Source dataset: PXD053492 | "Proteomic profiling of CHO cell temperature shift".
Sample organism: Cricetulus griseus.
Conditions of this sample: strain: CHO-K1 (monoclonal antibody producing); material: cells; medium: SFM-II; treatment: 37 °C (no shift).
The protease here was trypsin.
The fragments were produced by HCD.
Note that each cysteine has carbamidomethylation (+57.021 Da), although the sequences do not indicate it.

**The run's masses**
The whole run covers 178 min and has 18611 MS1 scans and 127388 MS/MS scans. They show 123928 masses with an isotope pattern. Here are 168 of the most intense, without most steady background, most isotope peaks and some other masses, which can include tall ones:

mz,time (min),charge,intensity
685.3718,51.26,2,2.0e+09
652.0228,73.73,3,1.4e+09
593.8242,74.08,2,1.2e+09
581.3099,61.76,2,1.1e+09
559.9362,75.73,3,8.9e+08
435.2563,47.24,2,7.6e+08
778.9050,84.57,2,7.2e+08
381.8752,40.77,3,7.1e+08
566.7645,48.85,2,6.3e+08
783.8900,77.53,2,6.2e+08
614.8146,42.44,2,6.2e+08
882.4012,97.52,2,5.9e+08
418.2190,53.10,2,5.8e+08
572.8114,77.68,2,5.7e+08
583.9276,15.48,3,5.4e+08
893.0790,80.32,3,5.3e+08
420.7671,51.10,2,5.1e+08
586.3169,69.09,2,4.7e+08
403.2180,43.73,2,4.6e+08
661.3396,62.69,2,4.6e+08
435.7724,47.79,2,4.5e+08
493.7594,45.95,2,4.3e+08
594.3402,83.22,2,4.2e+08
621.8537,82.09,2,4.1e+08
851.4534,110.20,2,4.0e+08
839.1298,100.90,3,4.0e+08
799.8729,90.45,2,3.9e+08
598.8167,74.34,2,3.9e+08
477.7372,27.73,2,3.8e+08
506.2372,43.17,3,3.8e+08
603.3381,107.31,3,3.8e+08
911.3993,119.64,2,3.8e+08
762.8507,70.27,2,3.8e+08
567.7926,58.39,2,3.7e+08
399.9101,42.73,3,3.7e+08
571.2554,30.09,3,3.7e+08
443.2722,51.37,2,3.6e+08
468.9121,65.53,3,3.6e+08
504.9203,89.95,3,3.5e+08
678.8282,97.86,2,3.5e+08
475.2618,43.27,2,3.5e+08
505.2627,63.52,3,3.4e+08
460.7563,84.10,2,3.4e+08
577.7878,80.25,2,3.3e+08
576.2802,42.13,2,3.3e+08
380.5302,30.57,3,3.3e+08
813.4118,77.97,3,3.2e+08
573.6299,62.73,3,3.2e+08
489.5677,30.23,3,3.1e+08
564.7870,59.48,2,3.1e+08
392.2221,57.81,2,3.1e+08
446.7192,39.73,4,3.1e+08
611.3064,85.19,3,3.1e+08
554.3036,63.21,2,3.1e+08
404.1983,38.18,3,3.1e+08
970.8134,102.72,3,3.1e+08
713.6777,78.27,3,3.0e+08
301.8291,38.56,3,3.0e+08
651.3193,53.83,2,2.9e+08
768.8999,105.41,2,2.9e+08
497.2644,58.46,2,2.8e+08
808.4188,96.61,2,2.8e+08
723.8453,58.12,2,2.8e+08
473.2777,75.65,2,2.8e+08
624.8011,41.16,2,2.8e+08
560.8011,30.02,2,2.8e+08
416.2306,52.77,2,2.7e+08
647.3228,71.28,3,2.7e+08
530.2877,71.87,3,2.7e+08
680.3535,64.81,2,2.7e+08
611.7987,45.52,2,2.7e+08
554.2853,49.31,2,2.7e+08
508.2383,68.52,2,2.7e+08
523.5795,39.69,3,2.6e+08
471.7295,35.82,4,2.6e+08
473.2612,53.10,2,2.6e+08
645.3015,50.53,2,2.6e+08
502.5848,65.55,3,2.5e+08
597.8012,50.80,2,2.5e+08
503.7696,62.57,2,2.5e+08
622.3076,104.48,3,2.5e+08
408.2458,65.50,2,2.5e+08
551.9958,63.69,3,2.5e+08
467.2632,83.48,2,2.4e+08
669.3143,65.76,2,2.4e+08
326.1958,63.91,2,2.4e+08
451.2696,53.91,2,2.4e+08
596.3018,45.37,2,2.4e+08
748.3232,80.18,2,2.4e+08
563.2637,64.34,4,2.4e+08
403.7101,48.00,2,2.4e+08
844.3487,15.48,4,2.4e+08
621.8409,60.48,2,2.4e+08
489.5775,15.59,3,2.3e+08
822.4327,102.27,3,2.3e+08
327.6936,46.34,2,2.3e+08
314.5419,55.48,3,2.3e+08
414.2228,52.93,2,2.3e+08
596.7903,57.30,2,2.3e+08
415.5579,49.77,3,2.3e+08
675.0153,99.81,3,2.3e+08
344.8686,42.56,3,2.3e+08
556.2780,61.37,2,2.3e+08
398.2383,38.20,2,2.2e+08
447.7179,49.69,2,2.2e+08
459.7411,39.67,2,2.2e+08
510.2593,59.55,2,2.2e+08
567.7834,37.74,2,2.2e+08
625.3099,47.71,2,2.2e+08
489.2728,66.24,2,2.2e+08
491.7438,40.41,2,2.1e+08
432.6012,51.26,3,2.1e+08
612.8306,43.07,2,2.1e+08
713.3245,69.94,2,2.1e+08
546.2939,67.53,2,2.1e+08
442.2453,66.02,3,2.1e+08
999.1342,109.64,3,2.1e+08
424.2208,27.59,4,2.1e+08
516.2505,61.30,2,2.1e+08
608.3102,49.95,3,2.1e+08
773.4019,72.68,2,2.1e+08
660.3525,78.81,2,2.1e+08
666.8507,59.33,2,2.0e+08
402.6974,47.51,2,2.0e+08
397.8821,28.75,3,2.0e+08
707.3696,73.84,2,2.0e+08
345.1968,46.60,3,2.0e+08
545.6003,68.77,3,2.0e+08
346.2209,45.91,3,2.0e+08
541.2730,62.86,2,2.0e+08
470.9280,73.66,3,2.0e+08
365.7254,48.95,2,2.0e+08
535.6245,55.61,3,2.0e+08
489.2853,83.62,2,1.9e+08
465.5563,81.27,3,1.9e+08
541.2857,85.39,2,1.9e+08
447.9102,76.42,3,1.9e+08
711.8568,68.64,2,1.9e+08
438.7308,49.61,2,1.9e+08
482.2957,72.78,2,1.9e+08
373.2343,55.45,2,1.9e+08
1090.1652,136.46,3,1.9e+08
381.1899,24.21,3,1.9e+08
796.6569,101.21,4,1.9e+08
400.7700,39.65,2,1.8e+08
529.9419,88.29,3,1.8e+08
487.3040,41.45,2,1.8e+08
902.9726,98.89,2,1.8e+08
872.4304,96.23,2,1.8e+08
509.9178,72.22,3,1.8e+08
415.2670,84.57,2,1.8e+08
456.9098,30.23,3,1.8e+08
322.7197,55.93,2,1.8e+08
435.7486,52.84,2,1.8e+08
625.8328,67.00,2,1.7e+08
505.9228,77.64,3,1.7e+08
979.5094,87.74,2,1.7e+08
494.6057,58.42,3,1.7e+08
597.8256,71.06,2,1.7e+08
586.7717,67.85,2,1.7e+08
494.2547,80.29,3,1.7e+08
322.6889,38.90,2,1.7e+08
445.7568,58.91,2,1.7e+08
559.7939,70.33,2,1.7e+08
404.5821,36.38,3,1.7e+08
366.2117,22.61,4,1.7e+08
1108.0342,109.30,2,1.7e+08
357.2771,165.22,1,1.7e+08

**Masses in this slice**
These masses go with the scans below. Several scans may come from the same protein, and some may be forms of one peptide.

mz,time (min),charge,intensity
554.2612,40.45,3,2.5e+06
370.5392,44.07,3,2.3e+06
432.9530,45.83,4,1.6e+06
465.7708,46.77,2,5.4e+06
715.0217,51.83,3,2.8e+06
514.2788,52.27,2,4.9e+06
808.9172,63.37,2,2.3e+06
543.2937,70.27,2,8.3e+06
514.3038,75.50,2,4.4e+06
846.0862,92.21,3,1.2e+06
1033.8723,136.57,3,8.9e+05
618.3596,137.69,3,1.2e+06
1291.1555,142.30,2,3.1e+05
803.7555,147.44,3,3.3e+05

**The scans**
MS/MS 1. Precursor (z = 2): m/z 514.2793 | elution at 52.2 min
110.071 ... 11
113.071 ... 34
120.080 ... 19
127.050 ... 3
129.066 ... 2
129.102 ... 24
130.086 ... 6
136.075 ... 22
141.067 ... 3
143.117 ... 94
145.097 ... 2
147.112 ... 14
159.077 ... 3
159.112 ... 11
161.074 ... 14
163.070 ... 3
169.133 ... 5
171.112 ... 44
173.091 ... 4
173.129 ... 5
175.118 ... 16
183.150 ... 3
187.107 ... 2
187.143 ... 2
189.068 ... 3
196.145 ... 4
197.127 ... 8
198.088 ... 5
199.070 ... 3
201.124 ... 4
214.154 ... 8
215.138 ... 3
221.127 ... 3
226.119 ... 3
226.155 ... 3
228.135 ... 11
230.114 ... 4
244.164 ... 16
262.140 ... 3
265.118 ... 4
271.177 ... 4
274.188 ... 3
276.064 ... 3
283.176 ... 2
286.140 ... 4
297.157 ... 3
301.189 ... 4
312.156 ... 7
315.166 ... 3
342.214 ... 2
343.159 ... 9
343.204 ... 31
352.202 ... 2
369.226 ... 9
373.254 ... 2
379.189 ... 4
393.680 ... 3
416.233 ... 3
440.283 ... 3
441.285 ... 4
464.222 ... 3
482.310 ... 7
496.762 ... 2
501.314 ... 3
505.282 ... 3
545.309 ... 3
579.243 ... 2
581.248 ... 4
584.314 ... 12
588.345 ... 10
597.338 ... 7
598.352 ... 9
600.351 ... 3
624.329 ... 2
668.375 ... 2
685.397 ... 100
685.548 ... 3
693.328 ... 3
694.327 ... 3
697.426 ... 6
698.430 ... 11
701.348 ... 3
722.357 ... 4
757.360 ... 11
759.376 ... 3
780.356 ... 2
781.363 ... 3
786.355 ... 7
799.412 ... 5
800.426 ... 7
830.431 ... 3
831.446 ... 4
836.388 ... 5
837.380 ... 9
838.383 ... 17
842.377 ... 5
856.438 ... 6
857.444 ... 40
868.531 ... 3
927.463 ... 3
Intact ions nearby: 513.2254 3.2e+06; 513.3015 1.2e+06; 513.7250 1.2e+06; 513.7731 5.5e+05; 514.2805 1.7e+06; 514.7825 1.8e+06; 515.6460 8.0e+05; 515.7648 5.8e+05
Assignments: y1 +R = 175.118; y2 +V = 274.188; y3 +V = 373.254; y4 +Q = 501.314; y5 +S = 588.345; y6 +P = 685.397; y6²⁺ = 343.204; y7 +D = 800.426; y8 +G = 857.444; b2 +GL = 171.112; b3 +G = 228.135; b4 +D = 343.159; y6-NH3 = 668.375; a2 = 143.117; a4 = 315.166; int. LGD = 286.140
What it could be:
- GLGDPSQVVR (0.99)

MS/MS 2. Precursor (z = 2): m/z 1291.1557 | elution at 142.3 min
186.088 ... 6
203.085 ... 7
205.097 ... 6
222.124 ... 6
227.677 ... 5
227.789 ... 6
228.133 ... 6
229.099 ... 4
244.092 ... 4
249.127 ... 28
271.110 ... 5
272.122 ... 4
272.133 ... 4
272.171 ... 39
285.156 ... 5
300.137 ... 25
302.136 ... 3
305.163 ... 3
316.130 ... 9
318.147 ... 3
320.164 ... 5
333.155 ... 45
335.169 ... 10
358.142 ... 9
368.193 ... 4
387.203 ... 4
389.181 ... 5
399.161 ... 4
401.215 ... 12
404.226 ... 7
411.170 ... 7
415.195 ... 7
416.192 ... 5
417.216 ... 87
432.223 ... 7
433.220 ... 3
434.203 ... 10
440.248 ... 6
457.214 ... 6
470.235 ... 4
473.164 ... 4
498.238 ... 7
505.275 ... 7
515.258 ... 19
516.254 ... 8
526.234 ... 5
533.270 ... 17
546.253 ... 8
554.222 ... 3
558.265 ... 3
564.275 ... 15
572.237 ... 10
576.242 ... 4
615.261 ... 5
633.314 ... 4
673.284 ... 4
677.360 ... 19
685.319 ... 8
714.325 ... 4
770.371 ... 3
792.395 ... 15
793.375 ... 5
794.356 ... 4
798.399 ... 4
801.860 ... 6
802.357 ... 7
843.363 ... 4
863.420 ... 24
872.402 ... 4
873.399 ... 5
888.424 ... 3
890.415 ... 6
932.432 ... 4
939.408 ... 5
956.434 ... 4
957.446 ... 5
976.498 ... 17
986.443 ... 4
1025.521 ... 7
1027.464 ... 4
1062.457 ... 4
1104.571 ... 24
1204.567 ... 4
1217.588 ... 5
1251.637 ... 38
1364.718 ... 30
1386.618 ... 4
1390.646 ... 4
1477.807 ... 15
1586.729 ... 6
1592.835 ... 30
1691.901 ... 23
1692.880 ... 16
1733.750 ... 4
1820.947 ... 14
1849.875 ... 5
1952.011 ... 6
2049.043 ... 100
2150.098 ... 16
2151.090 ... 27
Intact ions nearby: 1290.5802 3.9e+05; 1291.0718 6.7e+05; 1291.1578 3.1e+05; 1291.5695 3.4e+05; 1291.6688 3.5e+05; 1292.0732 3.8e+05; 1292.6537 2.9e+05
Assignments: y2 +PR = 272.171; y3 +E = 401.215; y4 +Y = 564.275; y5 +L = 677.360; y6 +D = 792.395; y7 +A = 863.420; y8 +L = 976.498; y9 +Q = 1104.571; y10 +F = 1251.637; y11 +L = 1364.718; y12 +I = 1477.807; y13 +D = 1592.835; y14 +V = 1691.901; y15 +E = 1820.947; y16 +M = 1952.011; y17 +P = 2049.043; y18 +T = 2150.098; b2 +FG = 205.097; b3 +Q = 333.155; b4 +V = 432.223; b5 +T = 533.270; b8 +PME = 890.415; b11 +VDI = 1217.588; b3-NH3 = 316.130; b4-NH3 = 415.195; b5-H2O = 515.258; b5-NH3 = 516.254; b8-H2O = 872.402; a3 = 305.163; a5 = 505.275; int. GQ = 186.088; int. QV = 228.133; int. PM = 229.099; int. GQV = 285.156; int. PME = 358.142; int. PMEV = 457.214; int. PMEVD = 572.237; int. PMEVDI = 685.319; y18+i = 2151.090
What it could be:
- FGQVTPMEVDILFQLADLYEPR (0.99)

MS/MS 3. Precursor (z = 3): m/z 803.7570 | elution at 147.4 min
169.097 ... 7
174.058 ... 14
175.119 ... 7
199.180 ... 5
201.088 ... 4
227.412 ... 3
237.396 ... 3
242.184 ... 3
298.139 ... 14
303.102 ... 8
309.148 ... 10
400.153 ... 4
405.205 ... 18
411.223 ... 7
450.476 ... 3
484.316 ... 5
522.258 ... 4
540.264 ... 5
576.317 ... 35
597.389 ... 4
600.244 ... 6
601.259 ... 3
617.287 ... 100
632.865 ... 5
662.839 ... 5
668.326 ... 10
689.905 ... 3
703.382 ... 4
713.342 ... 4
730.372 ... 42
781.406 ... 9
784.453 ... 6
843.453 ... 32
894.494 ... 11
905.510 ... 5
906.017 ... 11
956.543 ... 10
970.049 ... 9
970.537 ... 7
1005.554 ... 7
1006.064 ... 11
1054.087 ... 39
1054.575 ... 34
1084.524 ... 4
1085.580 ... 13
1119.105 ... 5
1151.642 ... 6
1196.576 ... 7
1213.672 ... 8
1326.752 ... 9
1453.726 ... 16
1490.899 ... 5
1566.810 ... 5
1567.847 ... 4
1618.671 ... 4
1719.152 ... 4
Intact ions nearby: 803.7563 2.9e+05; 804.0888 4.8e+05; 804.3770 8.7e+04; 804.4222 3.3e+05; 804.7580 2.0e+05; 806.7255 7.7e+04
Assignments: y1 +R = 175.119; y3 +TE = 405.205; y5 +PD = 617.287; y5²⁺ = 309.148; y6 +L = 730.372; y7 +L = 843.453; y8 +L = 956.543; y9 +E = 1085.580; y10 +K = 1213.672; y11 +L = 1326.752; y13²⁺ +QI = 784.453; y15²⁺ +LE = 905.510; y16²⁺ +E = 970.049; y17²⁺ +A = 1005.554; y18²⁺ +P = 1054.087; b1 +[Acetyl]-M = 174.058; b2 +E = 303.102; b3 +P = 400.153; b5 +AE = 600.244; b10 = 1196.576; b11²⁺ +K = 662.839; b12 +E = 1453.726; b13 +L = 1566.810; y6-NH3 = 713.342; int. PA = 169.097; int. AE = 201.088; int. LK = 242.184; int. EPA = 298.139; int. PAEL = 411.223; int. ILKE = 484.316; int. PAELE = 540.264; int. PAELEQ = 668.326
What it could be:
- [Acetyl]-MEPAELEQILKELLLPDTER (0.99)

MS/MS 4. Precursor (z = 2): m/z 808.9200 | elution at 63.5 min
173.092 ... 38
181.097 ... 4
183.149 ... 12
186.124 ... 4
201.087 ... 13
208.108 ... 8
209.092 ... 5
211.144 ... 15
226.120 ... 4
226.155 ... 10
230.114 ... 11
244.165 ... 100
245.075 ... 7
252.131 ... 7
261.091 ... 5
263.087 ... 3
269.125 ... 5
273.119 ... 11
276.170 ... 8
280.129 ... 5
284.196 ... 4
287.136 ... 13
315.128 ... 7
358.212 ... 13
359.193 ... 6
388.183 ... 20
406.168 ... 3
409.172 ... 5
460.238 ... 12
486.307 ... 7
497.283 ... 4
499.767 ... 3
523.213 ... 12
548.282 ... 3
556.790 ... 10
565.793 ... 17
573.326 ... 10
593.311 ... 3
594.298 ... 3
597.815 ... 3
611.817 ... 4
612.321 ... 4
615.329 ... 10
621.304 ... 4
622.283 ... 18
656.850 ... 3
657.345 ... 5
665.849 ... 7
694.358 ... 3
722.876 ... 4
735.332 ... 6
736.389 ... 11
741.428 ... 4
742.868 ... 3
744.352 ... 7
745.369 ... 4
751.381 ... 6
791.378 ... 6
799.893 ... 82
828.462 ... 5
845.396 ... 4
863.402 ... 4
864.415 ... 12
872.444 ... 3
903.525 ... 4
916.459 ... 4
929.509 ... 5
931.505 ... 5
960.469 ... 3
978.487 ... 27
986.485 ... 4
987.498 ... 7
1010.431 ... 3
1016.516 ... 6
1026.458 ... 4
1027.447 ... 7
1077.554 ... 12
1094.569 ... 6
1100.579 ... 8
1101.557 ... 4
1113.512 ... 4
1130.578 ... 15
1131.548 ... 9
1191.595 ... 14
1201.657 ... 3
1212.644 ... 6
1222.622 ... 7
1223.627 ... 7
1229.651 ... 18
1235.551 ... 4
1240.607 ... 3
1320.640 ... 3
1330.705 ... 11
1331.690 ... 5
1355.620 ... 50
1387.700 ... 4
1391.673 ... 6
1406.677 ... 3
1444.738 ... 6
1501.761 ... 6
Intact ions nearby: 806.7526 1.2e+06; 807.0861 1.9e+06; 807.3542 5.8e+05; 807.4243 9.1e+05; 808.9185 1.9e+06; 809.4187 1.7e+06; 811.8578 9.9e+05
Assignments: y2 +GP = 173.092; y3 +G = 230.114; y4 +G = 287.136; y5 +T = 388.183; y15 = 1406.677; b2 +PL = 211.144; b3 +F = 358.212; b4 +K = 486.307; b7 +PSA = 741.428; b8 +S = 828.462; b9 +T = 929.509; b11 +SN = 1130.578; b11²⁺ = 565.793; b12 +V = 1229.651; b12²⁺ = 615.329; b13 +T = 1330.705; b13²⁺ = 665.849; b14²⁺ +G = 694.358; b15 +G = 1444.738; b15²⁺ = 722.876; b16 +G = 1501.761; b16²⁺ = 751.381; y4-H2O = 269.125; y13-H2O = 1113.512; y14-H2O²⁺ = 621.304; b10-H2O²⁺ = 499.767; b11-H2O²⁺ = 556.790; b13-H2O²⁺ = 656.850; b13-NH3²⁺ = 657.345; b16-NH3²⁺ = 742.868; a2 = 183.149; a12 = 1201.657; int. TGGG = 273.119
What it could be:
- PLFKPSASTSNVTGGGP (0.99)

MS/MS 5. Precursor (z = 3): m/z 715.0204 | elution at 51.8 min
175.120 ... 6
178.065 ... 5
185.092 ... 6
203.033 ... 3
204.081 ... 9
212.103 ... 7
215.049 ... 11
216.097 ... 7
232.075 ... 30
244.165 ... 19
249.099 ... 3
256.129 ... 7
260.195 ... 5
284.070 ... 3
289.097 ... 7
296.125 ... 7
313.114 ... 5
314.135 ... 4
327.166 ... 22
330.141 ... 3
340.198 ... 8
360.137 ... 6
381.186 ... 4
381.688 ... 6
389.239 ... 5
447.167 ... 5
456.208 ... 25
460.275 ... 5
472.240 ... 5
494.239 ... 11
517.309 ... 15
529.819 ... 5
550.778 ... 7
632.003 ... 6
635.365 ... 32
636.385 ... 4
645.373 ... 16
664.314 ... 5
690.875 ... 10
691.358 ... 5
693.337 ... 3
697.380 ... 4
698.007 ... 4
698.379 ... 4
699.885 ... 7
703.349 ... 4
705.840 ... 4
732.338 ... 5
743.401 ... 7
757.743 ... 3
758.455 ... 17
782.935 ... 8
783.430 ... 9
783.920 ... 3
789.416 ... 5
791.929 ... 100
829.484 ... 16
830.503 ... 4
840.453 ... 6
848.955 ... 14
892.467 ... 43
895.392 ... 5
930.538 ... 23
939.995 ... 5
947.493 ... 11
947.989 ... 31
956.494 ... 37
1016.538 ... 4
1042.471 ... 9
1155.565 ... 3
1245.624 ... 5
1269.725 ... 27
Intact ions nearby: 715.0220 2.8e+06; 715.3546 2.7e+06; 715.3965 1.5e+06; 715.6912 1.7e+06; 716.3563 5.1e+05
Assignments: y1 +R = 175.120; y5 = 517.309; y6 +Q = 645.373; y7 +L = 758.455; y8 +A = 829.484; y9 +T = 930.538; y10²⁺ +K = 529.819; y12 +PN = 1269.725; y12²⁺ = 635.365; y13²⁺ +E = 699.885; y14²⁺ +S = 743.401; y15²⁺ +P = 791.929; y16²⁺ +N = 848.955; y17²⁺ +S = 892.467; y18²⁺ +Q = 956.494; b2 +AC = 232.075; b3 +Q = 360.137; b4 +S = 447.167; y13-H2O²⁺ = 690.875; y15-H2O²⁺ = 782.935; y15-NH3²⁺ = 783.430; y16-NH3²⁺ = 840.453; y18-H2O²⁺ = 947.493; y18-NH3²⁺ = 947.989; a2 = 204.081; int. PS = 185.092; int. NP = 212.103; int. QS = 216.097; int. CQ = 289.097; int. PSE-H2O = 296.125; int. PSE = 314.135; int. QSN = 330.141; int. PNK = 340.198
What it could be:
- ACQSNPSEPNKTALQSALAR (0.99)

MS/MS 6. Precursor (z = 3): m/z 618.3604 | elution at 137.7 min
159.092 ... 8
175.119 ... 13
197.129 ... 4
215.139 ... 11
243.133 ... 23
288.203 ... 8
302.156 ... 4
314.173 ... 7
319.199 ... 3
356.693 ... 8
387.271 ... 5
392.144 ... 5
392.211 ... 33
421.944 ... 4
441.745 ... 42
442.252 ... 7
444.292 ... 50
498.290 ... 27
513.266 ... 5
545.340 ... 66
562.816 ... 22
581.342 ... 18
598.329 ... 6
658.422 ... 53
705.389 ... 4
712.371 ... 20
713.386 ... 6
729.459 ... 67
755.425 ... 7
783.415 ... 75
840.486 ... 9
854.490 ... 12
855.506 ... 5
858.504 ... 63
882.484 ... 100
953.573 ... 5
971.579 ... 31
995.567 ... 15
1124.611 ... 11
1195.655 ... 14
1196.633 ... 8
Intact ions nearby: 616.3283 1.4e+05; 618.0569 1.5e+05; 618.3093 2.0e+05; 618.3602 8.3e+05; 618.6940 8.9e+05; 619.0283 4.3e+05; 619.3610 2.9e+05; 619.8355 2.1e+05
Assignments: y1 +R = 175.119; y2 +L = 288.203; y3 +V = 387.271; y4 +G = 444.292; y5 +T = 545.340; y6 +L = 658.422; y7 +A = 729.459; y8 +E = 858.504; y9 +L = 971.579; b5 = 581.342; b6 +M = 712.371; b6²⁺ = 356.693; b7 +A = 783.415; b7²⁺ = 392.211; b8 +V = 882.484; b8²⁺ = 441.745; b9 +L = 995.567; b9²⁺ = 498.290; b10 +E = 1124.611; b10²⁺ = 562.816; b11 +A = 1195.655; b11²⁺ = 598.329; b13²⁺ +LT = 705.389; y8-H2O = 840.486; y9-H2O = 953.573; a7 = 755.425; a8 = 854.490; int. PV = 197.129; int. LT = 215.139; int. LE = 243.133
What it could be:
- ERPVVMAVLEALTGVLR (0.99)

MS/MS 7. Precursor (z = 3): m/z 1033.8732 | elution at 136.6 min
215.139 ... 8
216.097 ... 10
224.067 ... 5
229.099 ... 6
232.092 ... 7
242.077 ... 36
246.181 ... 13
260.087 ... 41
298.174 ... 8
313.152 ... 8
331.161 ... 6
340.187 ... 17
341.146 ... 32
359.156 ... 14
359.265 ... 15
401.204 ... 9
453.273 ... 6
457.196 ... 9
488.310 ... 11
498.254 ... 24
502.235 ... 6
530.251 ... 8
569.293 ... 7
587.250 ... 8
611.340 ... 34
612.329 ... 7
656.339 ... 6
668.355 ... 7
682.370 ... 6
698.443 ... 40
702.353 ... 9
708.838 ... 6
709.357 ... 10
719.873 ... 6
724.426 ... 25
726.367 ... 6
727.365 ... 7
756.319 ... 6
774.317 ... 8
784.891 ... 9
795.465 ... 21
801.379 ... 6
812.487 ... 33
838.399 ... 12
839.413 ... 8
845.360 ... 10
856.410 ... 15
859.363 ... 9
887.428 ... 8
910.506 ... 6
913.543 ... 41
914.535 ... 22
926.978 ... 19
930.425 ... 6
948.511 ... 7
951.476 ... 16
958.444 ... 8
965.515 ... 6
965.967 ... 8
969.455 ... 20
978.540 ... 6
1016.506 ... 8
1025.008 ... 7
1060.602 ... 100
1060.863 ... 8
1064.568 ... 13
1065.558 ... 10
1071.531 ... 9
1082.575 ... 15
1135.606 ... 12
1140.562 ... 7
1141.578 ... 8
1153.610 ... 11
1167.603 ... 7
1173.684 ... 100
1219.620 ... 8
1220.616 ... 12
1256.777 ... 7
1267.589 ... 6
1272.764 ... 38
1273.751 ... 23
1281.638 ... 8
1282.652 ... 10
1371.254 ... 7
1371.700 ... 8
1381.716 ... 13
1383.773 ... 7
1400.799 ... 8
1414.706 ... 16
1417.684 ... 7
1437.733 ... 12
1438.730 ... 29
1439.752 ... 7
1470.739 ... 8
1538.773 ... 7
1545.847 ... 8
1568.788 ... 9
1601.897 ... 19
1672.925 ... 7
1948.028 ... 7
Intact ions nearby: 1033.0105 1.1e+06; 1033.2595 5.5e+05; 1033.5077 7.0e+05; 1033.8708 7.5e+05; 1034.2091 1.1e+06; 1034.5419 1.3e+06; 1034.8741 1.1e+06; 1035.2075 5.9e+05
Assignments: y2 +VK = 246.181; y3 +I = 359.265; y4 +E = 488.310; y6 +PL = 698.443; y7 +N = 812.487; y8 +T = 913.543; y9 +F = 1060.602; y10 +I = 1173.684; y11 +V = 1272.764; y12 +Q = 1400.799; y15 +GGS = 1601.897; y16 +A = 1672.925; b3 +DGS = 260.087; b4 +V = 359.156; b6 +PL = 569.293; b8 +SA = 727.365; b9 +E = 856.410; b11 +IL = 1082.575; b12 +A = 1153.610; y7-NH3 = 795.465; y12-NH3 = 1383.773; b3-H2O = 242.077; b4-H2O = 341.146; b8-H2O = 709.357; b9-H2O = 838.399; b10-H2O = 951.476; b11-H2O = 1064.568; b12-H2O = 1135.606; a3 = 232.092; a4 = 331.161; int. SQ = 216.097; int. PLS = 298.174; int. TNP = 313.152; int. PLE = 340.187; int. LSAE = 401.204; int. PLEI = 453.273; int. PLSAE = 498.254; int. PLSAEI = 611.340
What it could be:
- DGSVPLSAEILAGGCAGGSQVIFTNPLEIVK (0.99)

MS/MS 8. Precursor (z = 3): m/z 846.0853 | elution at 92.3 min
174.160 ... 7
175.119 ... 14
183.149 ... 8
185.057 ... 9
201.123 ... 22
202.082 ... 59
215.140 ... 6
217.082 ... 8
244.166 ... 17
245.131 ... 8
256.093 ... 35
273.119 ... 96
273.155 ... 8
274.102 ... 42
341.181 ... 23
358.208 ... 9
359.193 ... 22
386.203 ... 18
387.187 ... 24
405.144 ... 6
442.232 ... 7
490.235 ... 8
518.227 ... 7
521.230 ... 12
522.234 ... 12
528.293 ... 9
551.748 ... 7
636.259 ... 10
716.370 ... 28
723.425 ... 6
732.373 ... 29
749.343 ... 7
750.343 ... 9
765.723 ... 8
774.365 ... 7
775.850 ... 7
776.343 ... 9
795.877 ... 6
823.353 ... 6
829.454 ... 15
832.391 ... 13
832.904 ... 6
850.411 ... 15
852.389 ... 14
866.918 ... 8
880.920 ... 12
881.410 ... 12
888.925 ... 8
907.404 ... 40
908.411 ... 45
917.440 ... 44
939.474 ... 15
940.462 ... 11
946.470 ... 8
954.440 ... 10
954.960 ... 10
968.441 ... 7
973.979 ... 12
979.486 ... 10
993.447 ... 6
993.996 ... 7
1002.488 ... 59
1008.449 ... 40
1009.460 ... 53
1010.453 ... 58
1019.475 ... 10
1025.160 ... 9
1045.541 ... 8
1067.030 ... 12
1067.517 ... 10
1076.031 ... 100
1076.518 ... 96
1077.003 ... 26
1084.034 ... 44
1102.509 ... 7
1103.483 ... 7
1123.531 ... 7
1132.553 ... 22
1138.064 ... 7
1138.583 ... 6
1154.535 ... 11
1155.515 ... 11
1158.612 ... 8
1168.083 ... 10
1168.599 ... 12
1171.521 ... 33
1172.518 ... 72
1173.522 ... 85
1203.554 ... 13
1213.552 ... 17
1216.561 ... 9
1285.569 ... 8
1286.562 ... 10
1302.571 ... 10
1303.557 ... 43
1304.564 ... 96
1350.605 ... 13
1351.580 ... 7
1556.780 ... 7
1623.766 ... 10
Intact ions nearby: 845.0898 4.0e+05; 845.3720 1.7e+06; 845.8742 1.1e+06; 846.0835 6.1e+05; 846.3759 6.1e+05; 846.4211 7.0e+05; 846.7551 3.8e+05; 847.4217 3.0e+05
Assignments: y2 +PK = 244.166; y4 +HF = 528.293; y8 = 939.474; y11 +GGC = 1213.552; y12 +H = 1350.605; y14²⁺ +AE = 775.850; y15²⁺ +L = 832.391; y16²⁺ +L = 888.925; y17²⁺ +G = 917.440; y18²⁺ +L = 973.979; y19²⁺ +G = 1002.488; y20²⁺ +F = 1076.031; y21²⁺ +I = 1132.553; y22²⁺ +A = 1168.083; b2 +SN = 202.082; b3 +A = 273.119; b4 +I = 386.203; y19-NH3²⁺ = 993.996; y20-H2O²⁺ = 1067.030; y20-NH3²⁺ = 1067.517; b2-NH3 = 185.057; b3-NH3 = 256.093; a4 = 358.208
What it could be:
- SNAIFGLGLLAEHGGCPAQDHFPK (0.99)
Looks chimeric with: GTDIMYTGTIDCWR/2 at m/z 844.87, with y1 = 175.119; b3 = 274.102; b4 = 387.187; b5 = 518.227; y3 = 521.230; y4 = 636.259; y5 = 749.343; y7 = 907.404; y9 = 1171.521

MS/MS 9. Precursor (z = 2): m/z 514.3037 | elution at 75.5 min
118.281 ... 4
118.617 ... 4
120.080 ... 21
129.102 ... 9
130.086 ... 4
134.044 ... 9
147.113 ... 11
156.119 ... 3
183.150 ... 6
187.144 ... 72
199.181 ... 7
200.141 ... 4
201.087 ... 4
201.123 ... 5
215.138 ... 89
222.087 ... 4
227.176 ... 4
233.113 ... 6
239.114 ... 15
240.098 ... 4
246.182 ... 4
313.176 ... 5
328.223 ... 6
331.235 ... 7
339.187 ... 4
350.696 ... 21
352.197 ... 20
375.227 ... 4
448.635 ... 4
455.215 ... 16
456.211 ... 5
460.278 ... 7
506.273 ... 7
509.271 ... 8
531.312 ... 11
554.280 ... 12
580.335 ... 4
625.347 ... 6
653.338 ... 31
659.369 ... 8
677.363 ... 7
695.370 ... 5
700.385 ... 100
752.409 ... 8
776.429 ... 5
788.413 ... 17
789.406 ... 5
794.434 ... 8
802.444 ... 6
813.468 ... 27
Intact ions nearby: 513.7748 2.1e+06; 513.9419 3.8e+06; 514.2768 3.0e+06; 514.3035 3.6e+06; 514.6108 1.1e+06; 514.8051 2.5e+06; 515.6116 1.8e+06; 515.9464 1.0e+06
Assignments: y1 +K = 147.113; y2 +V = 246.182; y3 +E = 375.227; y6 +PID = 700.385; y6²⁺ = 350.696; y7 +I = 813.468; b2 +TL = 215.138; b3 +I = 328.223; y1-H2O = 129.102; y1-NH3 = 130.086; a2 = 187.144; int. LI-CO = 199.181; int. LI = 227.176; int. PIDE = 455.215; int. PIDEV = 554.280
What it could be:
- TLIPIDEVK (0.99)
Looks chimeric with: THLPGFVEQAEALK/3 at m/z 513.94, with b2 = 239.114; y3 = 331.235; b3 = 352.197; y4 = 460.278; b5 = 506.273; y5 = 531.312; b6 = 653.338; y6 = 659.369; b7 = 752.409; y7 = 788.413

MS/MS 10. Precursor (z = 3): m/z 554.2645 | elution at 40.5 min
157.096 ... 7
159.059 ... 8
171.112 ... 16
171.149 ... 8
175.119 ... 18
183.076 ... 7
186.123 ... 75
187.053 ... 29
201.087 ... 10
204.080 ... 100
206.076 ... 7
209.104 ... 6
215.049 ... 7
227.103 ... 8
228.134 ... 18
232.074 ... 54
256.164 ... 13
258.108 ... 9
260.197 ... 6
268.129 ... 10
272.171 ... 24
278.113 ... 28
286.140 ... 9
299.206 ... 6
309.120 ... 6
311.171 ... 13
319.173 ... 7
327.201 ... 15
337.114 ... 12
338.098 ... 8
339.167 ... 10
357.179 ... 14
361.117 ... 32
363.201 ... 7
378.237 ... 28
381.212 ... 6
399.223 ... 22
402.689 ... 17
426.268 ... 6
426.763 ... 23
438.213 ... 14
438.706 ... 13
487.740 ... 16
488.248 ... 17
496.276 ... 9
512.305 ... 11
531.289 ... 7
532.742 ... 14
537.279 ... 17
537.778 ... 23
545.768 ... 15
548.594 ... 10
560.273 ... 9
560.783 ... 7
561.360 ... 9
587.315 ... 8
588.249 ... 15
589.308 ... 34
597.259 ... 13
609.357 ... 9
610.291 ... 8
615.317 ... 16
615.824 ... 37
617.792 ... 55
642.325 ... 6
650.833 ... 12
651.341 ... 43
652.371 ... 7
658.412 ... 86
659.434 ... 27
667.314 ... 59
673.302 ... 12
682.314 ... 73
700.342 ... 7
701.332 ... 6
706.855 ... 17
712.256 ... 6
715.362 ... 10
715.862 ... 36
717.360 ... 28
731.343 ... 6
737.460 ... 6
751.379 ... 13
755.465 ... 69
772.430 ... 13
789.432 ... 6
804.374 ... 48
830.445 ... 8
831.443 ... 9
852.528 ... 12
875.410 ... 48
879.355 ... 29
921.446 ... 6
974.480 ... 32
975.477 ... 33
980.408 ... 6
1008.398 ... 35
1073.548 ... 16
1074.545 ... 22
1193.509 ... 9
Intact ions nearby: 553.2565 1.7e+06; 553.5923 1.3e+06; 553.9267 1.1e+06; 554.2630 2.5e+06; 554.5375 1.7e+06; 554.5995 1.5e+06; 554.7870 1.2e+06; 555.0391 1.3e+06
Assignments: y1 +R = 175.119; y5 = 610.291; y6 +G = 667.314; y7 +H = 804.374; y7²⁺ = 402.689; y8 +A = 875.410; y8²⁺ = 438.213; y9 +V = 974.480; y9²⁺ = 487.740; y10 +V = 1073.548; y10²⁺ = 537.279; y12²⁺ +GV = 615.317; y13²⁺ +A = 650.833; y14²⁺ +E = 715.362; b2 +CA = 232.074; b3 +E = 361.117; b6 +AGV = 588.249; y13-NH3²⁺ = 642.325; y14-NH3²⁺ = 706.855; a2 = 204.080; precursor-NH3³⁺ = 548.594; int. AGV = 228.134; int. GVV = 256.164; int. EAG = 258.108; int. AGVV = 327.201; y10²⁺+i = 537.778; y9+i = 975.477
What it could be:
- CAEAGVVVAHGTYGNR (0.99)

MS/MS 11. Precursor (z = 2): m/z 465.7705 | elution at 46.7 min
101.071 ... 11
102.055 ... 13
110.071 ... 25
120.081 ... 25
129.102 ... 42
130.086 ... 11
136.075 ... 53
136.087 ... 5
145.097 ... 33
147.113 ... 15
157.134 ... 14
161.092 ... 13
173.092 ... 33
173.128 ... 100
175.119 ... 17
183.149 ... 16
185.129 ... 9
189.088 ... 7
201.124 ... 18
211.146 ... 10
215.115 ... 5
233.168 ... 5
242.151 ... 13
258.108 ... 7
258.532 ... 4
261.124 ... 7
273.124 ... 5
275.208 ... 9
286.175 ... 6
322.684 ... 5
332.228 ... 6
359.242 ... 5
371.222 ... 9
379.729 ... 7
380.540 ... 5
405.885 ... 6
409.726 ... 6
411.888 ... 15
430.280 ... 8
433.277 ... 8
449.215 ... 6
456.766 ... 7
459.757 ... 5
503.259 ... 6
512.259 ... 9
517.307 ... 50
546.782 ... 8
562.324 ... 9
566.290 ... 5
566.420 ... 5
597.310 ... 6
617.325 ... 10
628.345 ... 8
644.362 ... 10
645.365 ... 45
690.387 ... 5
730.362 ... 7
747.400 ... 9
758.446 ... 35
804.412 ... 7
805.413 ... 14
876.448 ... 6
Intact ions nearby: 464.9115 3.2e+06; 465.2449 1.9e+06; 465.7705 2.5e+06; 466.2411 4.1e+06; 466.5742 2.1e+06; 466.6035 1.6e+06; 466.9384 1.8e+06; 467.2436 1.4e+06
Against scan 5, this peptide measures about 1212.51 Da lighter. Recurring here: scan 5's y1, y5, y6 and y7.
Assignments: y1 +R = 175.119; y3 +LA = 359.242; y4 +A = 430.280; y5 +S = 517.307; y6 +Q = 645.365; y7 +L = 758.446; y7²⁺ = 379.729; b2 +TA = 173.092; b3 +L = 286.175; y6-NH3 = 628.345; a2 = 145.097; precursor-H2O²⁺ = 456.766; imm(Q) = 101.071
What it could be:
- TALQSALAR (0.99)

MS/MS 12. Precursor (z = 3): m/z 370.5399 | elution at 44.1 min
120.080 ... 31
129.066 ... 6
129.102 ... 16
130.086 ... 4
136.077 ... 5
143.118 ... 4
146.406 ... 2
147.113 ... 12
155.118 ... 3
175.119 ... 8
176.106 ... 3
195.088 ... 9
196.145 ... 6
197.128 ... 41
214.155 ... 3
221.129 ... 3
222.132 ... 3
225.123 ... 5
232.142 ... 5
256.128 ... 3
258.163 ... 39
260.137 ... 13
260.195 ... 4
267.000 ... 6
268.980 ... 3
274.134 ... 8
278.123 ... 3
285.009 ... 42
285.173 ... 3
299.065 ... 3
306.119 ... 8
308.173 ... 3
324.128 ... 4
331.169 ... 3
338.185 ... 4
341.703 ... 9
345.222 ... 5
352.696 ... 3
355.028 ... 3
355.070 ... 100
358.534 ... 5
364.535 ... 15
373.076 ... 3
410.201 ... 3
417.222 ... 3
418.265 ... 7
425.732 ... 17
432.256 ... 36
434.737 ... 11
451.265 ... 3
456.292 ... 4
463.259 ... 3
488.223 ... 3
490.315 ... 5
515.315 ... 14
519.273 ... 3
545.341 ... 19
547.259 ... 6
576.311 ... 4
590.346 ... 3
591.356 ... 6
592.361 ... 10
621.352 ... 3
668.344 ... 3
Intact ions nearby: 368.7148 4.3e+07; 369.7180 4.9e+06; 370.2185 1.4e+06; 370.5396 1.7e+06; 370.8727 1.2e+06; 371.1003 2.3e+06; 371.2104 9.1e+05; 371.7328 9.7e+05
Assignments: y1 +R = 175.119; y2 +G = 232.142; y3 +L = 345.222; y4 +S = 432.256; y5 +L = 545.341; y6²⁺ +H = 341.703; y8²⁺ +EG = 434.737; y8-H2O²⁺ = 425.732; b2-NH3 = 225.123; b4-H2O = 410.201; b5-H2O = 547.259; b5-H2O²⁺ = 274.134; b6-NH3²⁺ = 331.169; a2 = 214.155; precursor-H2O³⁺ = 364.535; int. EGH-H2O = 306.119; int. GHL = 308.173; int. EGH = 324.128; int. HLS = 338.185; int. HLSL = 451.265
What it could be:
- QLEGHLSLGR (0.99)

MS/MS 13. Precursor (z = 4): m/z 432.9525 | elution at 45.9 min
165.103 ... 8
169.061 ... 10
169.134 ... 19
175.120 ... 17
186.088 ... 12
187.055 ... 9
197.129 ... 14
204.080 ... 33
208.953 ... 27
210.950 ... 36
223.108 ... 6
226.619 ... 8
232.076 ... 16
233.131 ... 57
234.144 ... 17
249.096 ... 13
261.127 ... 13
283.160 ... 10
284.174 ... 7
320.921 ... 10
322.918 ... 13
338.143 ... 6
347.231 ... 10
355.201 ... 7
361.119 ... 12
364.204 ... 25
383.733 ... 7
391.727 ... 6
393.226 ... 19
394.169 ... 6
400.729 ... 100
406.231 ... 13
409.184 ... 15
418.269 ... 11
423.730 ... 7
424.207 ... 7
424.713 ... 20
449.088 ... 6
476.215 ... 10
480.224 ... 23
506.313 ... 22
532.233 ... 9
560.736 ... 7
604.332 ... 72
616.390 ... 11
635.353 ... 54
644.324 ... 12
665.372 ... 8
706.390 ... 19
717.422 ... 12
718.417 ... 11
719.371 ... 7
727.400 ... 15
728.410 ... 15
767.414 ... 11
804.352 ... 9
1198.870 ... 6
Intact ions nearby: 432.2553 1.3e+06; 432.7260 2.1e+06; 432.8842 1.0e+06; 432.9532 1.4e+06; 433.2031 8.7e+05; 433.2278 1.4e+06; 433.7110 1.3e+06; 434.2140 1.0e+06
Assignments: y2 +HK = 284.174; y5 +CSL = 644.324; y6 +C = 804.352; y7²⁺ +F = 476.215; b4 = 409.184; b5 +A = 480.224; y6-NH3²⁺ = 394.169
What it could be:
- AAHEALGQFCCSLHK (0.90)
Looks chimeric with: CAEIFAR/2 at m/z 433.71, with y1 = 175.120; b2 = 232.076; b3 = 361.119; y3 = 393.226; y4 = 506.313; y5 = 635.353; y6 = 706.390

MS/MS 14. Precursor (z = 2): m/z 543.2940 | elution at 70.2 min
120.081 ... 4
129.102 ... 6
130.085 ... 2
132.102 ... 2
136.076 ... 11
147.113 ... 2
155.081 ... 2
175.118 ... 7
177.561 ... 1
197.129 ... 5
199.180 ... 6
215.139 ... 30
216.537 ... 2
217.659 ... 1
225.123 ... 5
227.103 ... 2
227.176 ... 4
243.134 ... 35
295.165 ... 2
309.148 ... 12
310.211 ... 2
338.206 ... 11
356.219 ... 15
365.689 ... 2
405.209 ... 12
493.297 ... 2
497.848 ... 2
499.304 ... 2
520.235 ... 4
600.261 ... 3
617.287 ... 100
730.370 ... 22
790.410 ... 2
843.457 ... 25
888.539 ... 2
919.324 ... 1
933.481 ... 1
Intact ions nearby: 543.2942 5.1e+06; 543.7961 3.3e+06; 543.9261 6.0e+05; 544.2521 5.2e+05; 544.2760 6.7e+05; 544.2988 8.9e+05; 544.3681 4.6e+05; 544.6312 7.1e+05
Against scan 3, the neutral mass is about 1323.68 Da lighter. Shared peaks include scan 3's y1, y3, y5, y5²⁺, y6 and y7. Shifted by that mass: that scan's b13 to 243.134 (b2 here).
Assignments: y1 +R = 175.118; y3 +TE = 405.209; y4 +D = 520.235; y5 +P = 617.287; y5²⁺ = 309.148; y6 +L = 730.370; y6²⁺ = 365.689; y7 +L = 843.457; b2 +EL = 243.134; b3 +L = 356.219; y5-NH3 = 600.261; b2-H2O = 225.123; b3-H2O = 338.206; a2 = 215.139; int. LL-CO = 199.180; int. LL = 227.176
What it could be:
- ELLLPDTER (0.99)

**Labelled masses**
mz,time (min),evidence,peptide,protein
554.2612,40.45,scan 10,CAEAGVVVAHGTYGNR,Dtd2
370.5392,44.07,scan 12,QLEGHLSLGR,Pex11b
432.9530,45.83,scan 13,AAHEALGQFCCSLHK,Ipo4
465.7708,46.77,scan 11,TALQSALAR,Ipo4
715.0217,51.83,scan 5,ACQSNPSEPNKTALQSALAR,Ipo4
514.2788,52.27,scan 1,GLGDPSQVVR,Ipo4
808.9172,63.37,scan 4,PLFKPSASTSNVTGGGP,Slc25a13
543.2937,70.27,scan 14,ELLLPDTER,Ipo4
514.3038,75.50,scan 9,TLIPIDEVK,Ipo4
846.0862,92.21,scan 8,SNAIFGLGLLAEHGGCPAQDHFPK,Ipo4
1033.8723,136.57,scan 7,DGSVPLSAEILAGGCAGGSQVIFTNPLEIVK,Slc25a13
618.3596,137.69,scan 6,ERPVVMAVLEALTGVLR,Ipo4
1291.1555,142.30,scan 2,FGQVTPMEVDILFQLADLYEPR,Slc25a13
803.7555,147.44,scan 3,[Acetyl]-MEPAELEQILKELLLPDTER,Ipo4

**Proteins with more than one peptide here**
- Scans 1, 3, 5, 6, 8, 9, 11, 13 and 14: 9 peptides of Importin-4 isoform X1 (Ipo4, A0A9J7HGI5). These scans cover residues 1-20, 212-220, 402-411, 716-750, 764-780 and 917-940 of its 1114 residues.
- Scans 2, 4 and 7: 3 peptides of Electrogenic aspartate/glutamate antiporter SLC25A13, mitochondrial (Slc25a13, A0A9J7F2J3). These scans cover residues 261-282, 424-454 and 660-676 of its 676 residues.